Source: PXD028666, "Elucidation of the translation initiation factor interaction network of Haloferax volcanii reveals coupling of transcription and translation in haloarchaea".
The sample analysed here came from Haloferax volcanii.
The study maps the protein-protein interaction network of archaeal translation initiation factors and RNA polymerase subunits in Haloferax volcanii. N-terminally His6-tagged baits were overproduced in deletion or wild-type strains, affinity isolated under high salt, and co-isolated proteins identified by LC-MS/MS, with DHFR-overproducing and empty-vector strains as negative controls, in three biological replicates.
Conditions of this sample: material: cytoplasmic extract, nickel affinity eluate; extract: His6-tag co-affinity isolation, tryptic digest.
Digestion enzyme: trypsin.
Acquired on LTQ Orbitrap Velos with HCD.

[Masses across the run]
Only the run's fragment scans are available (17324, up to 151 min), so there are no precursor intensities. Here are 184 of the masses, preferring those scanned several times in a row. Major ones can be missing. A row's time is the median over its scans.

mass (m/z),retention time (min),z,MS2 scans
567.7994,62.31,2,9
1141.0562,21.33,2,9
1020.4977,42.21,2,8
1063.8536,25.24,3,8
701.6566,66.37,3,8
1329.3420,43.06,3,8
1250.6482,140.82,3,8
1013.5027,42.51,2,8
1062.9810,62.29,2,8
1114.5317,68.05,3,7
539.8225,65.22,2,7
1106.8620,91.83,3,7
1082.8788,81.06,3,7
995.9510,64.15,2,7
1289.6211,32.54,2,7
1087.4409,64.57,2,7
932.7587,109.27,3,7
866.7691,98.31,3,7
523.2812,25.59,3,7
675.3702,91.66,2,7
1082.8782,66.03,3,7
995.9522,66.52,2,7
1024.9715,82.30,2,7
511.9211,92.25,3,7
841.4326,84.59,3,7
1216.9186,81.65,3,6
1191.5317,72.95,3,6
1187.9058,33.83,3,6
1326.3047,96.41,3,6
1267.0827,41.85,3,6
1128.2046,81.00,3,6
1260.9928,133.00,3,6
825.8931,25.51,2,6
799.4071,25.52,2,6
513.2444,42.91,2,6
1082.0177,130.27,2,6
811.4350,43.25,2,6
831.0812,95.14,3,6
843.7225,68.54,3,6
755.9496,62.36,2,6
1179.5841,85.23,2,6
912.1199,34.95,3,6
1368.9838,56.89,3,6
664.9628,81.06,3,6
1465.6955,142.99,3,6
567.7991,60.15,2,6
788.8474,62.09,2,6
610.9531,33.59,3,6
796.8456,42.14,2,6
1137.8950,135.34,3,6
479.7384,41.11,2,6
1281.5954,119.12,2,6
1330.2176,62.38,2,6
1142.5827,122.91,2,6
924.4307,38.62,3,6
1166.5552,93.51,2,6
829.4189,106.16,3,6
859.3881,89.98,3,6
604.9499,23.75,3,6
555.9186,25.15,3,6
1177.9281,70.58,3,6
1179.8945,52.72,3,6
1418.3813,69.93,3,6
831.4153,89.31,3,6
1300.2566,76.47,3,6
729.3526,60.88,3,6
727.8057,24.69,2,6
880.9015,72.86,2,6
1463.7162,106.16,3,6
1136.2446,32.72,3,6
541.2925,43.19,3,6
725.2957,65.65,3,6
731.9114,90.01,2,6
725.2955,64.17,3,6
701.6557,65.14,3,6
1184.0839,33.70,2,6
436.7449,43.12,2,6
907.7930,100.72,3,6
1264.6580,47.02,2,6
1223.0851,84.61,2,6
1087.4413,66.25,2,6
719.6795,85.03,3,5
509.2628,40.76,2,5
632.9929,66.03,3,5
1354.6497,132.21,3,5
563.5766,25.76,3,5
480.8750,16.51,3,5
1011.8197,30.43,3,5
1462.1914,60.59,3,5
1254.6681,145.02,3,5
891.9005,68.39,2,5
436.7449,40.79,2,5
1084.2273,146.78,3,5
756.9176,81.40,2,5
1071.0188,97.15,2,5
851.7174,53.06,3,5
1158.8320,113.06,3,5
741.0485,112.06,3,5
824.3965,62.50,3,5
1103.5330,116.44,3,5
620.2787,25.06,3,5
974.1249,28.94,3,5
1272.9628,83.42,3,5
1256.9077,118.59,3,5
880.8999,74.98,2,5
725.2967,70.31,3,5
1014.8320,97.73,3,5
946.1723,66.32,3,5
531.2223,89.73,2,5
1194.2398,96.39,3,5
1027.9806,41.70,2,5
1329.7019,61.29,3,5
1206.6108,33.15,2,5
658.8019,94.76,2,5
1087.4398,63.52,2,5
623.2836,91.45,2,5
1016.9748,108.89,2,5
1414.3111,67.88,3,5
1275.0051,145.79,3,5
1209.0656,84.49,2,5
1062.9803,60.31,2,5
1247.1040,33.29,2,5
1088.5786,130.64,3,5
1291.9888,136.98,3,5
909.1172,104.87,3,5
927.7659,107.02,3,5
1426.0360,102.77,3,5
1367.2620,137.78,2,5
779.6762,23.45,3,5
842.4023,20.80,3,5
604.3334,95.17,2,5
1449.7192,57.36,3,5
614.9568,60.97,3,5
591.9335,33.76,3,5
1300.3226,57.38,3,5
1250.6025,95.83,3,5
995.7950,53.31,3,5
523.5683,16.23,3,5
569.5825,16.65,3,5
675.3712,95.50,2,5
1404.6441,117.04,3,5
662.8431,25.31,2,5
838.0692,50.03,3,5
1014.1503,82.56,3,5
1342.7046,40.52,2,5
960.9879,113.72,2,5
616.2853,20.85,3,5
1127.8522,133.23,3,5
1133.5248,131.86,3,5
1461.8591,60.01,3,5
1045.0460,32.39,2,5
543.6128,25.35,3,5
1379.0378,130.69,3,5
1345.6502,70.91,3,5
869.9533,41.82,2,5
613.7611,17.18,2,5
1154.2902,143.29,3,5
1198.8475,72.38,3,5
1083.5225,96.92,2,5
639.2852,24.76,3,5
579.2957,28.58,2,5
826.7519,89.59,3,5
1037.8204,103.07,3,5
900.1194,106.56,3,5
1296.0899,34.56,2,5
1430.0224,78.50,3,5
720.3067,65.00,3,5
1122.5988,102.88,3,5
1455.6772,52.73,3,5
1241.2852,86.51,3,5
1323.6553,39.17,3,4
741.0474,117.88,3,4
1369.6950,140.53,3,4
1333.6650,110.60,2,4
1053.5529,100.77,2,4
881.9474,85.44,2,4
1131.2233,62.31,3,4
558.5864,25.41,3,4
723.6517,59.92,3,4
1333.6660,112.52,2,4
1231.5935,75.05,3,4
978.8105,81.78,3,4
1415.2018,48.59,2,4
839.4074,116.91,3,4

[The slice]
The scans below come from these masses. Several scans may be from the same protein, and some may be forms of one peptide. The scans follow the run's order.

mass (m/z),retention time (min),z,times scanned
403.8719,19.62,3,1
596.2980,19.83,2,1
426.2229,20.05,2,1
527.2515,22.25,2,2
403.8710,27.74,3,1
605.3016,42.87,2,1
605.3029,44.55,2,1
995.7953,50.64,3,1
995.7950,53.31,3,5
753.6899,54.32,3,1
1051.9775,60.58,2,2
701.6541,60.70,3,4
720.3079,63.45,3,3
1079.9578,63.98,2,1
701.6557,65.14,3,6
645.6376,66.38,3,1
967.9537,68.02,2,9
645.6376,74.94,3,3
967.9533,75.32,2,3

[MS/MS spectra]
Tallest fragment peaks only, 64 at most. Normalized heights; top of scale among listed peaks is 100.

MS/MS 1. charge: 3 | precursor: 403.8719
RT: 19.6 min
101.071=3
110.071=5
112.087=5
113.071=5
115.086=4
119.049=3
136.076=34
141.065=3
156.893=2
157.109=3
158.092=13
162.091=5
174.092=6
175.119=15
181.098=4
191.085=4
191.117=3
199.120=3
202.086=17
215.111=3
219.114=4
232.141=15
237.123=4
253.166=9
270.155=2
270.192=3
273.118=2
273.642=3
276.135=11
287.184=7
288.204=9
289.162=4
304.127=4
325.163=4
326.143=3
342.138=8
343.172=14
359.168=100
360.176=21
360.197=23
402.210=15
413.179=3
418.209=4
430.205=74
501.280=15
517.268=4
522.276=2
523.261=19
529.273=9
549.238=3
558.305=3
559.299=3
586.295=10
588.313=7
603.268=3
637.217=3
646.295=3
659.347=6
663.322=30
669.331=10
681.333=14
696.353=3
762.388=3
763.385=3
Explained peaks:
  175.12 y(1)
  232.14 y(2)
  360.20 y(3)
  523.26 y(4)
  681.33 y(6)
  359.17 b(3)
  430.21 b(4)
  529.27 b(5)
  586.30 b(6)
  157.11 y(1)-H2O
  158.09 y(1)-NH3
  343.17 y(3)-NH3
  663.32 y(6)-H2O
  762.39 y(7)-H2O
  342.14 b(3)-NH3
  413.18 b(4)-NH3
  669.33 b(7)-H2O
  402.21 a(4)
  501.28 a(5)
  101.07 Imm-Q
  112.09 Imm-R-NH3
  136.08 Imm-Y
Call: RSDAVGTYQGR
Match confidence: firm

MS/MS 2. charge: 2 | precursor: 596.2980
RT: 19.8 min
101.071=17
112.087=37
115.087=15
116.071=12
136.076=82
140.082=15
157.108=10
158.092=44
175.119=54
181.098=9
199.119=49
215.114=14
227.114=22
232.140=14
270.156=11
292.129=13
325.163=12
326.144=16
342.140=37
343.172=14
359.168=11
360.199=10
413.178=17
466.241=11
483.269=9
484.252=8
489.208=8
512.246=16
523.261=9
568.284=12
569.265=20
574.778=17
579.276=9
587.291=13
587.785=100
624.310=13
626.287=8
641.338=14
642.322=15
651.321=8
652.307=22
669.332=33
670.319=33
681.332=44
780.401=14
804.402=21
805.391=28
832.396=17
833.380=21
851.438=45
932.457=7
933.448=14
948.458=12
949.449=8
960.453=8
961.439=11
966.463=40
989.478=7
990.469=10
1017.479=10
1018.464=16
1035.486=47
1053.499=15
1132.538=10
Explained peaks: -
Call: no confident match

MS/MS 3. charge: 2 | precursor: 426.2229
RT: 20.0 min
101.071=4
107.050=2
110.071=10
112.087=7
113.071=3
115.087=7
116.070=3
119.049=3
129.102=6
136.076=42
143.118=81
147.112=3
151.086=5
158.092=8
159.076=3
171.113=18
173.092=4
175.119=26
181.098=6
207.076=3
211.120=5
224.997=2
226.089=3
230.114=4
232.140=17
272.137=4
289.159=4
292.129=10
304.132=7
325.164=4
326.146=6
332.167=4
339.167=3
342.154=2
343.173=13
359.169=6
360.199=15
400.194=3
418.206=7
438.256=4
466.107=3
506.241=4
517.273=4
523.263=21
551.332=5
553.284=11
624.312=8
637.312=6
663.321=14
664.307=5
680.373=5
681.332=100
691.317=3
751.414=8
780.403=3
Relative to scan 1, this peptide measures about 358.16 Da lighter. Shared peaks include that scan's y(1), y(2), y(3), y(4) and y(6). Shifted by that mass: that scan's b(5) to 171.11 (b(2) here).
Explained peaks:
  175.12 y(1)
  232.14 y(2)
  360.20 y(3)
  523.26 y(4)
  624.31 y(5)
  681.33 y(6)
  780.40 y(7)
  171.11 b(2)
  158.09 y(1)-NH3
  343.17 y(3)-NH3
  506.24 y(4)-NH3
  663.32 y(6)-H2O
  664.31 y(6)-NH3
  332.17 y(6)-H2O++
  143.12 a(2)
  159.08 internal GT
  292.13 internal YQ
  101.07 Imm-Q
  112.09 Imm-R-NH3
  136.08 Imm-Y
Call: AVGTYQGR
Match confidence: firm

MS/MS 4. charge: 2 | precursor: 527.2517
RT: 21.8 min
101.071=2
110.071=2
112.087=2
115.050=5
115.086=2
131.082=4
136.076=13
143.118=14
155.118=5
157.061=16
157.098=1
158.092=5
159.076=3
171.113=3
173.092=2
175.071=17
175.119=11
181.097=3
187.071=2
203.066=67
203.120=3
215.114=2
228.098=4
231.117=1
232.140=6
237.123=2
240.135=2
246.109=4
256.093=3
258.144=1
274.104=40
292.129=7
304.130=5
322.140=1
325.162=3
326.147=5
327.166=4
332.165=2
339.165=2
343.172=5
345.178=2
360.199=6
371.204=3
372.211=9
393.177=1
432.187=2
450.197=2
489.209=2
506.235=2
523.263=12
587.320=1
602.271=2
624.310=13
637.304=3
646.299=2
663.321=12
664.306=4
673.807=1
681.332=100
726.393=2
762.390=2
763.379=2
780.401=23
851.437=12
Compared with scan 1, the neutral mass is about 156.11 Da lighter. The peaks in common include that scan's y(1), y(2), y(3), y(4) and y(6). Shifted by that mass: that scan's b(3) to 203.07 (b(2) here), b(4) to 274.10 (b(3) here).
Explained peaks:
  175.12 y(1)
  232.14 y(2)
  360.20 y(3)
  523.26 y(4)
  624.31 y(5)
  681.33 y(6)
  780.40 y(7)
  851.44 y(8)
  203.07 b(2)
  274.10 b(3)
  158.09 y(1)-NH3
  215.11 y(2)-NH3
  343.17 y(3)-NH3
  506.24 y(4)-NH3
  663.32 y(6)-H2O
  664.31 y(6)-NH3
  332.17 y(6)-H2O++
  762.39 y(7)-H2O
  763.38 y(7)-NH3
  256.09 b(3)-H2O
  175.07 a(2)
  246.11 a(3)
  131.08 internal GT-CO
  143.12 internal AV-CO
  157.10 internal VG
  159.08 internal GT
  171.11 internal AV
  187.07 internal DA
  240.14 internal VGT-H2O
  258.14 internal VGT
  292.13 internal YQ
  304.13 internal GTY-H2O
  322.14 internal GTY
  393.18 internal TYQ
  450.20 internal GTYQ
  101.07 Imm-Q
  112.09 Imm-R-NH3
  136.08 Imm-Y
Call: SDAVGTYQGR
Match confidence: firm

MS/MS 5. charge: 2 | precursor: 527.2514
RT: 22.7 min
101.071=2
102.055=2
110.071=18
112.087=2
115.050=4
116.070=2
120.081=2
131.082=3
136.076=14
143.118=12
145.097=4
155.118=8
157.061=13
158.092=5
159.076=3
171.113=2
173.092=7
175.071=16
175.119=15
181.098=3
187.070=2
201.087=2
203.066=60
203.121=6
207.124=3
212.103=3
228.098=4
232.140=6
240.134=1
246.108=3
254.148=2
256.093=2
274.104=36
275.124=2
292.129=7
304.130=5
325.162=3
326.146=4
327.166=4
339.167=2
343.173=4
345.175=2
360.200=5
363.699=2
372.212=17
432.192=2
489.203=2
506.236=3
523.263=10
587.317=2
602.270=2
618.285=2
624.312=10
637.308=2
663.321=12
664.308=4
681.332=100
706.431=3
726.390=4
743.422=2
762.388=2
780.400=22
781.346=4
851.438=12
Same precursor as scan 4. The peaks in common include scan 4's y(1), y(2), y(3), y(4), y(5), y(6), y(7) and y(8).
Explained peaks:
  175.12 y(1)
  232.14 y(2)
  360.20 y(3)
  523.26 y(4)
  624.31 y(5)
  681.33 y(6)
  780.40 y(7)
  851.44 y(8)
  203.07 b(2)
  274.10 b(3)
  158.09 y(1)-NH3
  343.17 y(3)-NH3
  506.24 y(4)-NH3
  663.32 y(6)-H2O
  664.31 y(6)-NH3
  762.39 y(7)-H2O
  256.09 b(3)-H2O
  175.07 a(2)
  246.11 a(3)
  131.08 internal GT-CO
  143.12 internal AV-CO
  159.08 internal GT
  171.11 internal AV
  187.07 internal DA
  292.13 internal YQ
  101.07 Imm-Q
  112.09 Imm-R-NH3
  136.08 Imm-Y
Call: SDAVGTYQGR
Match confidence: firm

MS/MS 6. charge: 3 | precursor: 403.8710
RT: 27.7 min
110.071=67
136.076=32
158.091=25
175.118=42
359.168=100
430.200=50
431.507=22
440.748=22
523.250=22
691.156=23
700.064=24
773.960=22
Same precursor as scan 1, but 8 min later. Recurring here: scan 1's b(3), b(4) and y(1).
Explained peaks:
  175.12 y(1)
  359.17 b(3)
  430.20 b(4)
  158.09 y(1)-NH3
  136.08 Imm-Y
Call: RSDAVGTYQGR
Match confidence: good

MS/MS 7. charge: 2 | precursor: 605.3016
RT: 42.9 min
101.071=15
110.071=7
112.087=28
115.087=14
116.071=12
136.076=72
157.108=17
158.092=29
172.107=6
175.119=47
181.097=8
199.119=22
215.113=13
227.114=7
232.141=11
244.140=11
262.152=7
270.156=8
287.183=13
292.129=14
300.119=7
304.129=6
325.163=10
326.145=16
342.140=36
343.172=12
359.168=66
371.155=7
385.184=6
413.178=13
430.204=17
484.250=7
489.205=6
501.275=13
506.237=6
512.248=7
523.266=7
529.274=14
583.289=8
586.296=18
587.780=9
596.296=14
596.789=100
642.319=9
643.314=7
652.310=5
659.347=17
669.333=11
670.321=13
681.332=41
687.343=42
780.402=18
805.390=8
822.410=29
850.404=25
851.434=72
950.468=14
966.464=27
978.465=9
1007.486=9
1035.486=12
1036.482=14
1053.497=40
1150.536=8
The same neutral mass as scan 6, at another charge, but 15 min later. Recurring here: that scan's b(3), b(4) and y(1).
Explained peaks:
  175.12 y(1)
  232.14 y(2)
  523.27 y(4)
  681.33 y(6)
  780.40 y(7)
  851.43 y(8)
  966.46 y(9)
  1053.50 y(10)
  244.14 b(2)
  359.17 b(3)
  430.20 b(4)
  529.27 b(5)
  586.30 b(6)
  687.34 b(7)
  850.40 b(8)
  978.47 b(9)
  1035.49 b(10)
  157.11 y(1)-H2O
  158.09 y(1)-NH3
  215.11 y(2)-NH3
  343.17 y(3)-NH3
  506.24 y(4)-NH3
  227.11 b(2)-NH3
  342.14 b(3)-NH3
  413.18 b(4)-NH3
  512.25 b(5)-NH3
  669.33 b(7)-H2O
  670.32 b(7)-NH3
  501.28 a(5)
  659.35 a(7)
  822.41 a(8)
  950.47 a(9)
  1007.49 a(10)
  596.30 precursor-H2O++
  596.79 precursor-NH3++
  292.13 internal YQ
  101.07 Imm-Q
  112.09 Imm-R-NH3
  136.08 Imm-Y
  1036.48 b(10) isotope
Call: RSDAVGTYQGR
Match confidence: firm

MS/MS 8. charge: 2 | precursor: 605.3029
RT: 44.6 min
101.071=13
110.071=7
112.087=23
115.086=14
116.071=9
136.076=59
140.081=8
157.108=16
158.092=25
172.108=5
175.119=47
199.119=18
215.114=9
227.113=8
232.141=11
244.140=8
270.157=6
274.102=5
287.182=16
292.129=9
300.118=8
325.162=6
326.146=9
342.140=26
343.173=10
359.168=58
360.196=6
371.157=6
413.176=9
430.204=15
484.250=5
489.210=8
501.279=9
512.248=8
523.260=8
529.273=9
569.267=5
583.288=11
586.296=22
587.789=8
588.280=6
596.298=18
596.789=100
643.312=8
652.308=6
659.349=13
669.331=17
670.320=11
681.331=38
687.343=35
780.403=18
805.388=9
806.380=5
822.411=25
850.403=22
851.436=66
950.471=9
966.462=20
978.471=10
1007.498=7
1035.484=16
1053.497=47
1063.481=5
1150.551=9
The same neutral mass as scan 6, in a different charge state, but 17 min later. Recurring here: that scan's b(3), b(4) and y(1).
Explained peaks:
  175.12 y(1)
  232.14 y(2)
  360.20 y(3)
  523.26 y(4)
  681.33 y(6)
  780.40 y(7)
  851.44 y(8)
  966.46 y(9)
  1053.50 y(10)
  244.14 b(2)
  359.17 b(3)
  430.20 b(4)
  529.27 b(5)
  586.30 b(6)
  687.34 b(7)
  850.40 b(8)
  978.47 b(9)
  1035.48 b(10)
  157.11 y(1)-H2O
  158.09 y(1)-NH3
  215.11 y(2)-NH3
  343.17 y(3)-NH3
  227.11 b(2)-NH3
  342.14 b(3)-NH3
  413.18 b(4)-NH3
  512.25 b(5)-NH3
  569.27 b(6)-NH3
  669.33 b(7)-H2O
  670.32 b(7)-NH3
  501.28 a(5)
  659.35 a(7)
  822.41 a(8)
  950.47 a(9)
  596.30 precursor-H2O++
  596.79 precursor-NH3++
  274.10 internal SDA
  292.13 internal YQ
  101.07 Imm-Q
  112.09 Imm-R-NH3
  136.08 Imm-Y
Call: RSDAVGTYQGR
Match confidence: firm

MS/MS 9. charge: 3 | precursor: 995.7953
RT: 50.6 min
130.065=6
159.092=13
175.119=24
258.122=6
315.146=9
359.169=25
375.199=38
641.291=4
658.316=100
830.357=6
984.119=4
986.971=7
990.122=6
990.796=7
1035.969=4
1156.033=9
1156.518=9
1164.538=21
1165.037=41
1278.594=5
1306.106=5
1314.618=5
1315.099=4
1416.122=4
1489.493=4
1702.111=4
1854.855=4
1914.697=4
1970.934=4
Explained peaks:
  175.12 y(1)
  375.20 y(3)
  658.32 y(6)
  1278.59 y(24)++
  359.17 b(3)
  1164.54 b(22)++
  1306.11 b(25)++
  641.29 y(6)-NH3
  1156.03 b(22)-NH3++
  990.12 precursor-NH3+++
  159.09 Imm-W
  1165.04 b(22)++ isotope
Call: RSDAVGTYQGRW[Oxidation]AGVSGYVEGDPADAER
Match confidence: speculative

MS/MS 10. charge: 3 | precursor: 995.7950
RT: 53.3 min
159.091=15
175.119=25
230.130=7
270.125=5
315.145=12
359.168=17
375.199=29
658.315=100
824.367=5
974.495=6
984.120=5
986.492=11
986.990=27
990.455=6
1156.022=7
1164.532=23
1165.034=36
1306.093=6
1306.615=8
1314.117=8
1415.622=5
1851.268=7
Explained peaks:
  175.12 y(1)
  375.20 y(3)
  658.32 y(6)
  1314.12 y(25)++
  359.17 b(3)
  1164.53 b(22)++
  1306.09 b(25)++
  1156.02 b(22)-NH3++
  159.09 Imm-W
  1165.03 b(22)++ isotope
Call: RSDAVGTYQGRW[Oxidation]AGVSGYVEGDPADAER
Match confidence: speculative

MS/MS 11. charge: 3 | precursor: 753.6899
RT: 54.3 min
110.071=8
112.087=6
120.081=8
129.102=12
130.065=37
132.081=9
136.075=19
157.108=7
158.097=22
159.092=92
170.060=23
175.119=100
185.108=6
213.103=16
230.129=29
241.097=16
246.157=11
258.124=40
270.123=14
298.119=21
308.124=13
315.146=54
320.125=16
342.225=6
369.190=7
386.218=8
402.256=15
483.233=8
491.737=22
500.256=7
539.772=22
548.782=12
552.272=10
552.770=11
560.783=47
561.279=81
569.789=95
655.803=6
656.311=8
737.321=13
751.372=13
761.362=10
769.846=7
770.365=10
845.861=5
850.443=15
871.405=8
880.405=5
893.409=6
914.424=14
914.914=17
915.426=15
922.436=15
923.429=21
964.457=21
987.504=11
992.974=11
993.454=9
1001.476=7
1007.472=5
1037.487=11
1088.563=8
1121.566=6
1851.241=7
Explained peaks:
  175.12 y(1)
  402.26 y(3)
  569.79 y(10)++
  923.43 y(17)++
  1001.48 y(19)++
  258.12 b(2)
  315.15 b(3)
  157.11 y(1)-H2O
  500.26 y(4)-NH3
  560.78 y(10)-H2O++
  561.28 y(10)-NH3++
  761.36 y(14)-NH3++
  871.41 y(16)-NH3++
  914.42 y(17)-H2O++
  914.91 y(17)-NH3++
  964.46 y(18)-NH3++
  483.23 b(5)-H2O
  230.13 a(2)
  308.12 internal SGY
  112.09 Imm-R-NH3
  136.08 Imm-Y
  159.09 Imm-W
Call: WAGVSGYVEGDPAD[Dehydrated]AERDARR
Match confidence: speculative
Other candidates: WAGVSGYVEGDPADAE[Dehydrated]RDARR - speculative; WAGVSGYVEGDPADAERD[Dehydrated]ARR - speculative
Positional isomers that this scan does not fully resolve.

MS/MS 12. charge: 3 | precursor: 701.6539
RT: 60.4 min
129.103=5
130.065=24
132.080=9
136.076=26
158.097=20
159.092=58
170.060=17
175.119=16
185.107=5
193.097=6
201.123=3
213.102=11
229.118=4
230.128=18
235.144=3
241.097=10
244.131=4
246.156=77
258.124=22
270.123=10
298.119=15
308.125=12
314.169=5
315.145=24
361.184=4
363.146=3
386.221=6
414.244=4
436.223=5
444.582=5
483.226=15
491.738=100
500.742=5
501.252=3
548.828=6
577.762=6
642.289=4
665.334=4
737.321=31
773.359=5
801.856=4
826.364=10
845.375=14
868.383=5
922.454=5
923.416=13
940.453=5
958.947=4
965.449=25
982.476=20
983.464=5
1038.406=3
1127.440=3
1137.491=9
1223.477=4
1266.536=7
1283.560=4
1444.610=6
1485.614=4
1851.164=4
Explained peaks:
  175.12 y(1)
  246.16 y(2)
  361.18 y(3)
  982.48 y(9)
  491.74 y(9)++
  577.76 y(11)++
  1283.56 y(12)
  642.29 y(12)++
  773.36 y(14)++
  801.86 y(15)++
  845.38 y(16)++
  923.42 y(18)++
  958.95 y(19)++
  258.12 b(2)
  315.15 b(3)
  501.25 b(5)
  868.38 y(8)-NH3
  965.45 y(9)-NH3
  1137.49 y(11)-NH3
  1266.54 y(12)-NH3
  483.23 b(5)-H2O
  230.13 a(2)
  201.12 internal VE-CO
  229.12 internal VE
  244.13 internal GVS
  308.13 internal SGY
  136.08 Imm-Y
  159.09 Imm-W
Call: WAGVSGYVEGDPAD[Dehydrated]AERDAR
Match confidence: tentative
Other candidates: WAGVSGYVEGDPADAE[Dehydrated]RDAR - speculative; WAGVSGYVEGDPADAERD[Dehydrated]AR - speculative
Positional isomers that this scan does not fully resolve.

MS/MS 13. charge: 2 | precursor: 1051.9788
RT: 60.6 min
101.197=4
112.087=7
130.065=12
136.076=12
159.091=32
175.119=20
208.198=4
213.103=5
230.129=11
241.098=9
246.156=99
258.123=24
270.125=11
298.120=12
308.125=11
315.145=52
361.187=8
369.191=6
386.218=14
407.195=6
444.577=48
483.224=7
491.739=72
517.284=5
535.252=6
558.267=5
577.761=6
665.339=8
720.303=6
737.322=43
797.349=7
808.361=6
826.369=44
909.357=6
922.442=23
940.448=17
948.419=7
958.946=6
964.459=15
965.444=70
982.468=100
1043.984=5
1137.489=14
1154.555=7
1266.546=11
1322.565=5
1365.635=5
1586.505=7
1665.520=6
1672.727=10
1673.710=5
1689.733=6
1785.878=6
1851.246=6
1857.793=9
Explained peaks:
  175.12 y(1)
  246.16 y(2)
  361.19 y(3)
  517.28 y(4)
  982.47 y(9)
  577.76 y(11)++
  1689.73 y(16)
  958.95 y(19)++
  258.12 b(2)
  315.15 b(3)
  558.27 b(6)
  1857.79 b(18)
  797.35 y(7)-NH3
  964.46 y(9)-H2O
  965.44 y(9)-NH3
  1137.49 y(11)-NH3
  1672.73 y(16)-NH3
  230.13 a(2)
  308.13 internal SGY
  407.20 internal VSGY
  112.09 Imm-R-NH3
  136.08 Imm-Y
  159.09 Imm-W
Call: WAGVSGYVEGDPAD[Dehydrated]AERDAR
Match confidence: tentative
Other candidates: WAGVSGYVEGDPADAE[Dehydrated]RDAR - speculative
Positional isomers that this scan does not fully resolve.

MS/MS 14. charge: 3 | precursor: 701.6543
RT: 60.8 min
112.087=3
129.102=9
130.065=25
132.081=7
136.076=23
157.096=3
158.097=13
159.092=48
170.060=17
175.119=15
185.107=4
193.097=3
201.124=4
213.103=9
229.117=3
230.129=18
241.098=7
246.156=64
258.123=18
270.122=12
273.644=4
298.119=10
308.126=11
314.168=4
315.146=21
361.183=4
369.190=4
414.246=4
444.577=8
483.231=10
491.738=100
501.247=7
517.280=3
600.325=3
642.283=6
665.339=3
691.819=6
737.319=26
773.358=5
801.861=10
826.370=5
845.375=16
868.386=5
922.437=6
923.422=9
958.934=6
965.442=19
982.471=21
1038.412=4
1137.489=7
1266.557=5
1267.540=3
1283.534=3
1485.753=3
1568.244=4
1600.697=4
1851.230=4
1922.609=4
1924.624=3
Explained peaks:
  175.12 y(1)
  246.16 y(2)
  361.18 y(3)
  517.28 y(4)
  982.47 y(9)
  491.74 y(9)++
  642.28 y(12)++
  691.82 y(13)++
  773.36 y(14)++
  801.86 y(15)++
  845.38 y(16)++
  923.42 y(18)++
  958.93 y(19)++
  258.12 b(2)
  315.15 b(3)
  501.25 b(5)
  868.39 y(8)-NH3
  965.44 y(9)-NH3
  1137.49 y(11)-NH3
  483.23 b(5)-H2O
  230.13 a(2)
  129.10 internal GV-CO
  157.10 internal GV
  201.12 internal VE-CO
  229.12 internal VE
  308.13 internal SGY
  112.09 Imm-R-NH3
  136.08 Imm-Y
  159.09 Imm-W
Call: WAGVSGYVEGDPAD[Dehydrated]AERDAR
Match confidence: tentative
Other candidates: WAGVSGYVEGDPADAE[Dehydrated]RDAR - speculative
Positional isomers that this scan does not fully resolve.

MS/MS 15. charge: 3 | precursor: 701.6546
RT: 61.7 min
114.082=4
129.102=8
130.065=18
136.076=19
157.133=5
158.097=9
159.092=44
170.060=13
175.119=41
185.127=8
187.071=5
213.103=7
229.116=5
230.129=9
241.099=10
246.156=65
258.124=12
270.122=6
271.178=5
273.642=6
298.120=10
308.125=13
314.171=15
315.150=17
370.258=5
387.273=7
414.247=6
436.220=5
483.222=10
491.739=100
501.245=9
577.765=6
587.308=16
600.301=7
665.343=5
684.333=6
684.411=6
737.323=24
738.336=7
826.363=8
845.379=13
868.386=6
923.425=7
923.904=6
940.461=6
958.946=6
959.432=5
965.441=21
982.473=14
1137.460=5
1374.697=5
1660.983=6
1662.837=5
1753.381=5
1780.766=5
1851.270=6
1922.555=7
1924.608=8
Explained peaks:
  175.12 y(1)
  246.16 y(2)
  982.47 y(9)
  491.74 y(9)++
  577.77 y(11)++
  845.38 y(16)++
  923.43 y(18)++
  958.95 y(19)++
  258.12 b(2)
  315.15 b(3)
  501.25 b(5)
  868.39 y(8)-NH3
  965.44 y(9)-NH3
  483.22 y(9)-NH3++
  230.13 a(2)
  187.07 internal EG
  308.13 internal SGY
  136.08 Imm-Y
  159.09 Imm-W
Call: WAGVSGYVEGDPADAERD[Dehydrated]AR
Match confidence: speculative
Other candidates: WAGVSGYVEGDPAD[Dehydrated]AERDAR - speculative; WAGVSGYVEGDPADAE[Dehydrated]RDAR - speculative
Positional isomers that this scan does not fully resolve.

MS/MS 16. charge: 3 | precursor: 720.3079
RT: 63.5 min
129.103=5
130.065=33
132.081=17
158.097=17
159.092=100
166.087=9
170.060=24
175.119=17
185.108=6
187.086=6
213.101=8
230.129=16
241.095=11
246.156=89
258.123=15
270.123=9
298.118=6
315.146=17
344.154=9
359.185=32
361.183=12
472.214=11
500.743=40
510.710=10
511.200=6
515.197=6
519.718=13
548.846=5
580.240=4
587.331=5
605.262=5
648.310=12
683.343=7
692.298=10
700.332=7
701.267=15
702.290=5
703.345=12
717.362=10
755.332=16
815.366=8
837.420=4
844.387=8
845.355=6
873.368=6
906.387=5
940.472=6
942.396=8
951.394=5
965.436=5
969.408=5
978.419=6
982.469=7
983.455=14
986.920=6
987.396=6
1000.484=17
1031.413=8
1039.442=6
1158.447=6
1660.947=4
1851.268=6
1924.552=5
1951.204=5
Explained peaks:
  175.12 y(1)
  246.16 y(2)
  361.18 y(3)
  717.36 y(6)
  359.19 y(6)++
  1000.48 y(9)
  500.74 y(9)++
  951.39 y(18)++
  986.92 y(19)++
  258.12 b(2)
  315.15 b(3)
  987.40 b(9)
  344.15 y(3)-NH3
  700.33 y(6)-NH3
  815.37 y(7)-NH3
  982.47 y(9)-H2O
  983.46 y(9)-NH3
  942.40 y(18)-H2O++
  230.13 a(2)
  472.21 internal DAER
  159.09 Imm-W
Call: WAGVSGYVEGDPADAERDAR with a calcium ion in place of two protons (+37.947 Da); the site is not settled
Match confidence: good

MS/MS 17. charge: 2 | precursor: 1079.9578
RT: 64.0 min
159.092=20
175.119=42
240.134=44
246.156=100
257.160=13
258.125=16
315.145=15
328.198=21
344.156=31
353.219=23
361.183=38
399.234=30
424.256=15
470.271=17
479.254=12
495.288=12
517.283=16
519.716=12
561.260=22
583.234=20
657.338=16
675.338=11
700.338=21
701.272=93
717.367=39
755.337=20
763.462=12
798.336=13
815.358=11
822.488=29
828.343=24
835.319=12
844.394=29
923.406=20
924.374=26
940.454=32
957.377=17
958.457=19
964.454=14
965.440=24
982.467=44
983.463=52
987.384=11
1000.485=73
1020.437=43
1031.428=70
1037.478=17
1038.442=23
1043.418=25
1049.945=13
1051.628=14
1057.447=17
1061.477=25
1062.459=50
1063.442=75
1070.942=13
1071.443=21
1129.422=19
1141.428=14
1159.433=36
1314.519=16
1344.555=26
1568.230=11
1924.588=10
Explained peaks:
  175.12 y(1)
  246.16 y(2)
  361.18 y(3)
  517.28 y(4)
  717.37 y(6)
  1000.49 y(9)
  258.13 b(2)
  315.15 b(3)
  987.38 b(9)
  1159.43 b(11)
  957.38 b(18)++
  344.16 y(3)-NH3
  700.34 y(6)-NH3
  815.36 y(7)-NH3
  982.47 y(9)-H2O
  983.46 y(9)-NH3
  1141.43 b(11)-H2O
  1070.94 precursor-H2O++
  1071.44 precursor-NH3++
  159.09 Imm-W
Call: WAGVSGYVEGDPADAERDAR + a calcium ion in place of two protons (+37.947 Da) (site open)
Match confidence: tentative

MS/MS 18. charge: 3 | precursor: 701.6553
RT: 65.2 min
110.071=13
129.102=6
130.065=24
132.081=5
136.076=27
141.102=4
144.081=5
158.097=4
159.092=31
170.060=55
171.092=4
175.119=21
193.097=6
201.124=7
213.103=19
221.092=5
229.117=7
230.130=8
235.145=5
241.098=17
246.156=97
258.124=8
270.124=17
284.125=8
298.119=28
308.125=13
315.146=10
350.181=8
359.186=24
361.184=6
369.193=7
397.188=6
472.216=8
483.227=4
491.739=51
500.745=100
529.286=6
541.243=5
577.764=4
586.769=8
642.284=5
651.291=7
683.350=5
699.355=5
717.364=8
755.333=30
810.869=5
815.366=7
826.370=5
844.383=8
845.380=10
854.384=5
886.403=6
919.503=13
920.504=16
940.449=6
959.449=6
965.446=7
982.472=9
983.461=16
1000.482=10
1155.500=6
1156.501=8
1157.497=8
Explained peaks: -
Call: no peptide assigned

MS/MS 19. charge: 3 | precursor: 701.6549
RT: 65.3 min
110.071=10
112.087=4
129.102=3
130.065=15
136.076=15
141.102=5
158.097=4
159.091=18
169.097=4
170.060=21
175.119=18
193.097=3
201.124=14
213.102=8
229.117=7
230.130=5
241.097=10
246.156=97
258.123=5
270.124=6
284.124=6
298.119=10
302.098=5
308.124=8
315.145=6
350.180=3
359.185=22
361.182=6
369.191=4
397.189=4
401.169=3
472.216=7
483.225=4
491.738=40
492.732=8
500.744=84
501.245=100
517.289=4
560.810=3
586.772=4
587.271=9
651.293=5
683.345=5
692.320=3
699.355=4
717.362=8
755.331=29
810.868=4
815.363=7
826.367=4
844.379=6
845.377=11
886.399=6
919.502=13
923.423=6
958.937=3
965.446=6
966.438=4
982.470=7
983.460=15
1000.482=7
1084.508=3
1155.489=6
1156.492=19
Explained peaks: -
Call: none found

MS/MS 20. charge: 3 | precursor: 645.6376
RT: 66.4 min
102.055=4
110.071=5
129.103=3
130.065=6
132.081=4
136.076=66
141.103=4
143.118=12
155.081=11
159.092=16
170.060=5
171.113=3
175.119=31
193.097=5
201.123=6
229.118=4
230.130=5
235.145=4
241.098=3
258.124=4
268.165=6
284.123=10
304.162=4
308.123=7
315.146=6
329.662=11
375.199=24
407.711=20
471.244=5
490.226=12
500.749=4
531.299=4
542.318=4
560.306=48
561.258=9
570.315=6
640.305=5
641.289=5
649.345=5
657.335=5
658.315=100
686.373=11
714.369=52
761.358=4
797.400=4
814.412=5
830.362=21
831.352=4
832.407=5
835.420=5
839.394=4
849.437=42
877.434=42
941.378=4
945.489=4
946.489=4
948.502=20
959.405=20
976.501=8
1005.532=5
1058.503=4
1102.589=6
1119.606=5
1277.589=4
Explained peaks:
  175.12 y(1)
  304.16 y(2)
  375.20 y(3)
  490.23 y(4)
  561.26 y(5)
  658.32 y(6)
  329.66 y(6)++
  830.36 y(8)
  959.41 y(9)
  471.24 b(4)
  570.32 b(5)
  714.37 b(7)
  877.43 b(8)
  976.50 b(9)
  1277.59 b(12)
  640.31 y(6)-H2O
  641.29 y(6)-NH3
  542.32 a(5)
  686.37 a(7)
  849.44 a(8)
  948.50 a(9)
  201.12 internal VE-CO
  229.12 internal VE
  230.13 internal WA-CO
  258.12 internal WA
  284.12 internal DPA
  308.12 internal SGY
  315.15 internal WAG
  102.06 Imm-E
  136.08 Imm-Y
  159.09 Imm-W
Call: RWAGVSGYVEGDPADAER
Match confidence: firm

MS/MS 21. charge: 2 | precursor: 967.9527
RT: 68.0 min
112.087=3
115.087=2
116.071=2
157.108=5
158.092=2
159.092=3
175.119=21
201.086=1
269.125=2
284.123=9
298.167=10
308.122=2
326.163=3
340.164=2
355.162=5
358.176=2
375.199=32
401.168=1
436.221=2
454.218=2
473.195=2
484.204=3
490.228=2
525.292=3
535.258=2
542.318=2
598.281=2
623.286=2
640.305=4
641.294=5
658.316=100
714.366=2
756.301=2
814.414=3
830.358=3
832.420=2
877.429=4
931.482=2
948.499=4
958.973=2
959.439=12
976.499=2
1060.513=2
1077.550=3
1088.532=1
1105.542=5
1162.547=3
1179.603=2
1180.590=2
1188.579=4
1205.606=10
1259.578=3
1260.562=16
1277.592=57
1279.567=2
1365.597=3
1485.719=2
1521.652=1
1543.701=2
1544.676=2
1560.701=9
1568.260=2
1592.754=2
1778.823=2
Same neutral mass as scan 20, at another charge, but 2 min later. The peaks in common include that scan's b(8), b(9), b(12), y(1), y(3), y(4), y(6) and y(8).
Explained peaks:
  175.12 y(1)
  375.20 y(3)
  490.23 y(4)
  658.32 y(6)
  830.36 y(8)
  1365.60 y(13)
  1778.82 y(17)
  714.37 b(7)
  877.43 b(8)
  976.50 b(9)
  1105.54 b(10)
  1162.55 b(11)
  1277.59 b(12)
  1560.70 b(15)
  157.11 y(1)-H2O
  158.09 y(1)-NH3
  358.18 y(3)-NH3
  473.20 y(4)-NH3
  640.31 y(6)-H2O
  641.29 y(6)-NH3
  326.16 b(2)-NH3
  454.22 b(4)-NH3
  1088.53 b(10)-NH3
  1259.58 b(12)-H2O
  1260.56 b(12)-NH3
  1543.70 b(15)-NH3
  948.50 a(9)
  1077.55 a(10)
  959.44 precursor-NH3++
  201.09 internal AE
  284.12 internal DPA
  308.12 internal SGY
  355.16 internal PADA
  401.17 internal VEGD
  484.20 internal PADAE
  112.09 Imm-R-NH3
  159.09 Imm-W
Call: RWAGVSGYVEGDPADAER
Match confidence: firm

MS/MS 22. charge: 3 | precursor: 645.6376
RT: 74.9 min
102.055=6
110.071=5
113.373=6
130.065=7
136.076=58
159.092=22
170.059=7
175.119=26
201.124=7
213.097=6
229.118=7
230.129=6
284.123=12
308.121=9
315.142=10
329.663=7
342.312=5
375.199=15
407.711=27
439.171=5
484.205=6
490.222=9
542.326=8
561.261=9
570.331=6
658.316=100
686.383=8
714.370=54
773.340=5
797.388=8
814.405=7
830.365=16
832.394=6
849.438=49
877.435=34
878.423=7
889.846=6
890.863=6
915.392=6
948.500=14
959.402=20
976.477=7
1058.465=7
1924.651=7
Same precursor as scan 20, but 9 min later. Shared peaks include scan 20's y(1), y(3), y(4), y(5), y(6), y(6)++, y(8) and y(9).
Explained peaks:
  175.12 y(1)
  375.20 y(3)
  490.22 y(4)
  561.26 y(5)
  658.32 y(6)
  329.66 y(6)++
  773.34 y(7)
  830.37 y(8)
  959.40 y(9)
  1058.47 y(10)
  714.37 b(7)
  877.44 b(8)
  849.44 a(8)
  201.12 internal VE-CO
  229.12 internal VE
  284.12 internal DPA
  484.21 internal PADAE
  102.06 Imm-E
  136.08 Imm-Y
  159.09 Imm-W
Call: RWAGVSGYVEGDPADAER
Match confidence: firm

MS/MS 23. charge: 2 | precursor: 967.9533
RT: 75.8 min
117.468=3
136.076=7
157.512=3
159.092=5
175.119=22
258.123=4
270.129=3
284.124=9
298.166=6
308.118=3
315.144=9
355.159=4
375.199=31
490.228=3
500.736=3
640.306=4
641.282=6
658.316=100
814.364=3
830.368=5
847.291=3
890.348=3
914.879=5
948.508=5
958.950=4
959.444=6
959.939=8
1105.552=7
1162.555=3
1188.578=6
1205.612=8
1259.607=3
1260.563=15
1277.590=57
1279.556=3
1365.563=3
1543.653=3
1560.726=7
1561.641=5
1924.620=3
The same neutral mass as scan 20, at another charge, but 9 min later. Recurring here: that scan's b(12), y(1), y(3), y(4), y(6) and y(8).
Explained peaks:
  175.12 y(1)
  375.20 y(3)
  490.23 y(4)
  658.32 y(6)
  830.37 y(8)
  1105.55 b(10)
  1162.56 b(11)
  1277.59 b(12)
  1560.73 b(15)
  640.31 y(6)-H2O
  641.28 y(6)-NH3
  1260.56 b(12)-NH3
  958.95 precursor-H2O++
  959.44 precursor-NH3++
  258.12 internal WA
  284.12 internal DPA
  315.14 internal WAG
  355.16 internal PADA
  136.08 Imm-Y
  159.09 Imm-W
  959.94 precursor-NH3++ isotope
Call: RWAGVSGYVEGDPADAER
Match confidence: good

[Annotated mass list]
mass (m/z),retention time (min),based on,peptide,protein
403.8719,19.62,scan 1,RSDAVGTYQGR,NUDIX domain-containing protein (A0A8T5C3S2)
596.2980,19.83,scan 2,unknown,-
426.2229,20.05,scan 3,AVGTYQGR,NUDIX domain-containing protein (A0A8T5C3S2)
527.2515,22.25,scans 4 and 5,SDAVGTYQGR,NUDIX domain-containing protein (A0A8T5C3S2)
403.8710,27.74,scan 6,RSDAVGTYQGR,NUDIX domain-containing protein (A0A8T5C3S2)
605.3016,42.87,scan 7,RSDAVGTYQGR,NUDIX domain-containing protein (A0A8T5C3S2)
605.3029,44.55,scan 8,RSDAVGTYQGR,NUDIX domain-containing protein (A0A8T5C3S2)
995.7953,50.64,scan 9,RSDAVGTYQGRW[Oxidation]AGVSGYVEGDPADAER (only a guess),"NUDIX domain-containing protein (A0A8T5C3S2), if the peptide is right"
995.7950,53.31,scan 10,RSDAVGTYQGRW[Oxidation]AGVSGYVEGDPADAER (only a guess),"NUDIX domain-containing protein (A0A8T5C3S2), if the peptide is right"
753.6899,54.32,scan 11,WAGVSGYVEGDPAD[Dehydrated]AERDARR (only a guess),"NUDIX domain-containing protein (A0A8T5C3S2), if the peptide is right"
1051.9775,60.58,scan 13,WAGVSGYVEGDPAD[Dehydrated]AERDAR (site uncertain),NUDIX domain-containing protein (A0A8T5C3S2)
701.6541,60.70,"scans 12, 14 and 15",WAGVSGYVEGDPAD[Dehydrated]AERDAR (site uncertain),NUDIX domain-containing protein (A0A8T5C3S2)
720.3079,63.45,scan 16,"WAGVSGYVEGDPADAERDAR and a calcium ion in place of two protons (+37.947 Da), position not fixed by the fragments",NUDIX domain-containing protein (A0A8T5C3S2)
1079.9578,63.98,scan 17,WAGVSGYVEGDPADAERDAR + a calcium ion in place of two protons (+37.947 Da) (site open) (only a guess),"NUDIX domain-containing protein (A0A8T5C3S2), if the peptide is right"
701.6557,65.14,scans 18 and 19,unknown,-
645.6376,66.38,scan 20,RWAGVSGYVEGDPADAER,NUDIX domain-containing protein (A0A8T5C3S2)
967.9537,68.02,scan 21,RWAGVSGYVEGDPADAER,NUDIX domain-containing protein (A0A8T5C3S2)
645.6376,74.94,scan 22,RWAGVSGYVEGDPADAER,NUDIX domain-containing protein (A0A8T5C3S2)
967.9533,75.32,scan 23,RWAGVSGYVEGDPADAER,NUDIX domain-containing protein (A0A8T5C3S2)

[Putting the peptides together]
- Scans 1, 3, 4, 5, 6, 7, 8, 12, 13, 14, 16, 20, 21, 22 and 23: 5 peptides of NUDIX domain-containing protein (JK351_12485, A0A8T5C3S2). These scans cover residues 20-50 of its 413 residues. Scans 9, 10, 11, 15 and 17 may belong here too.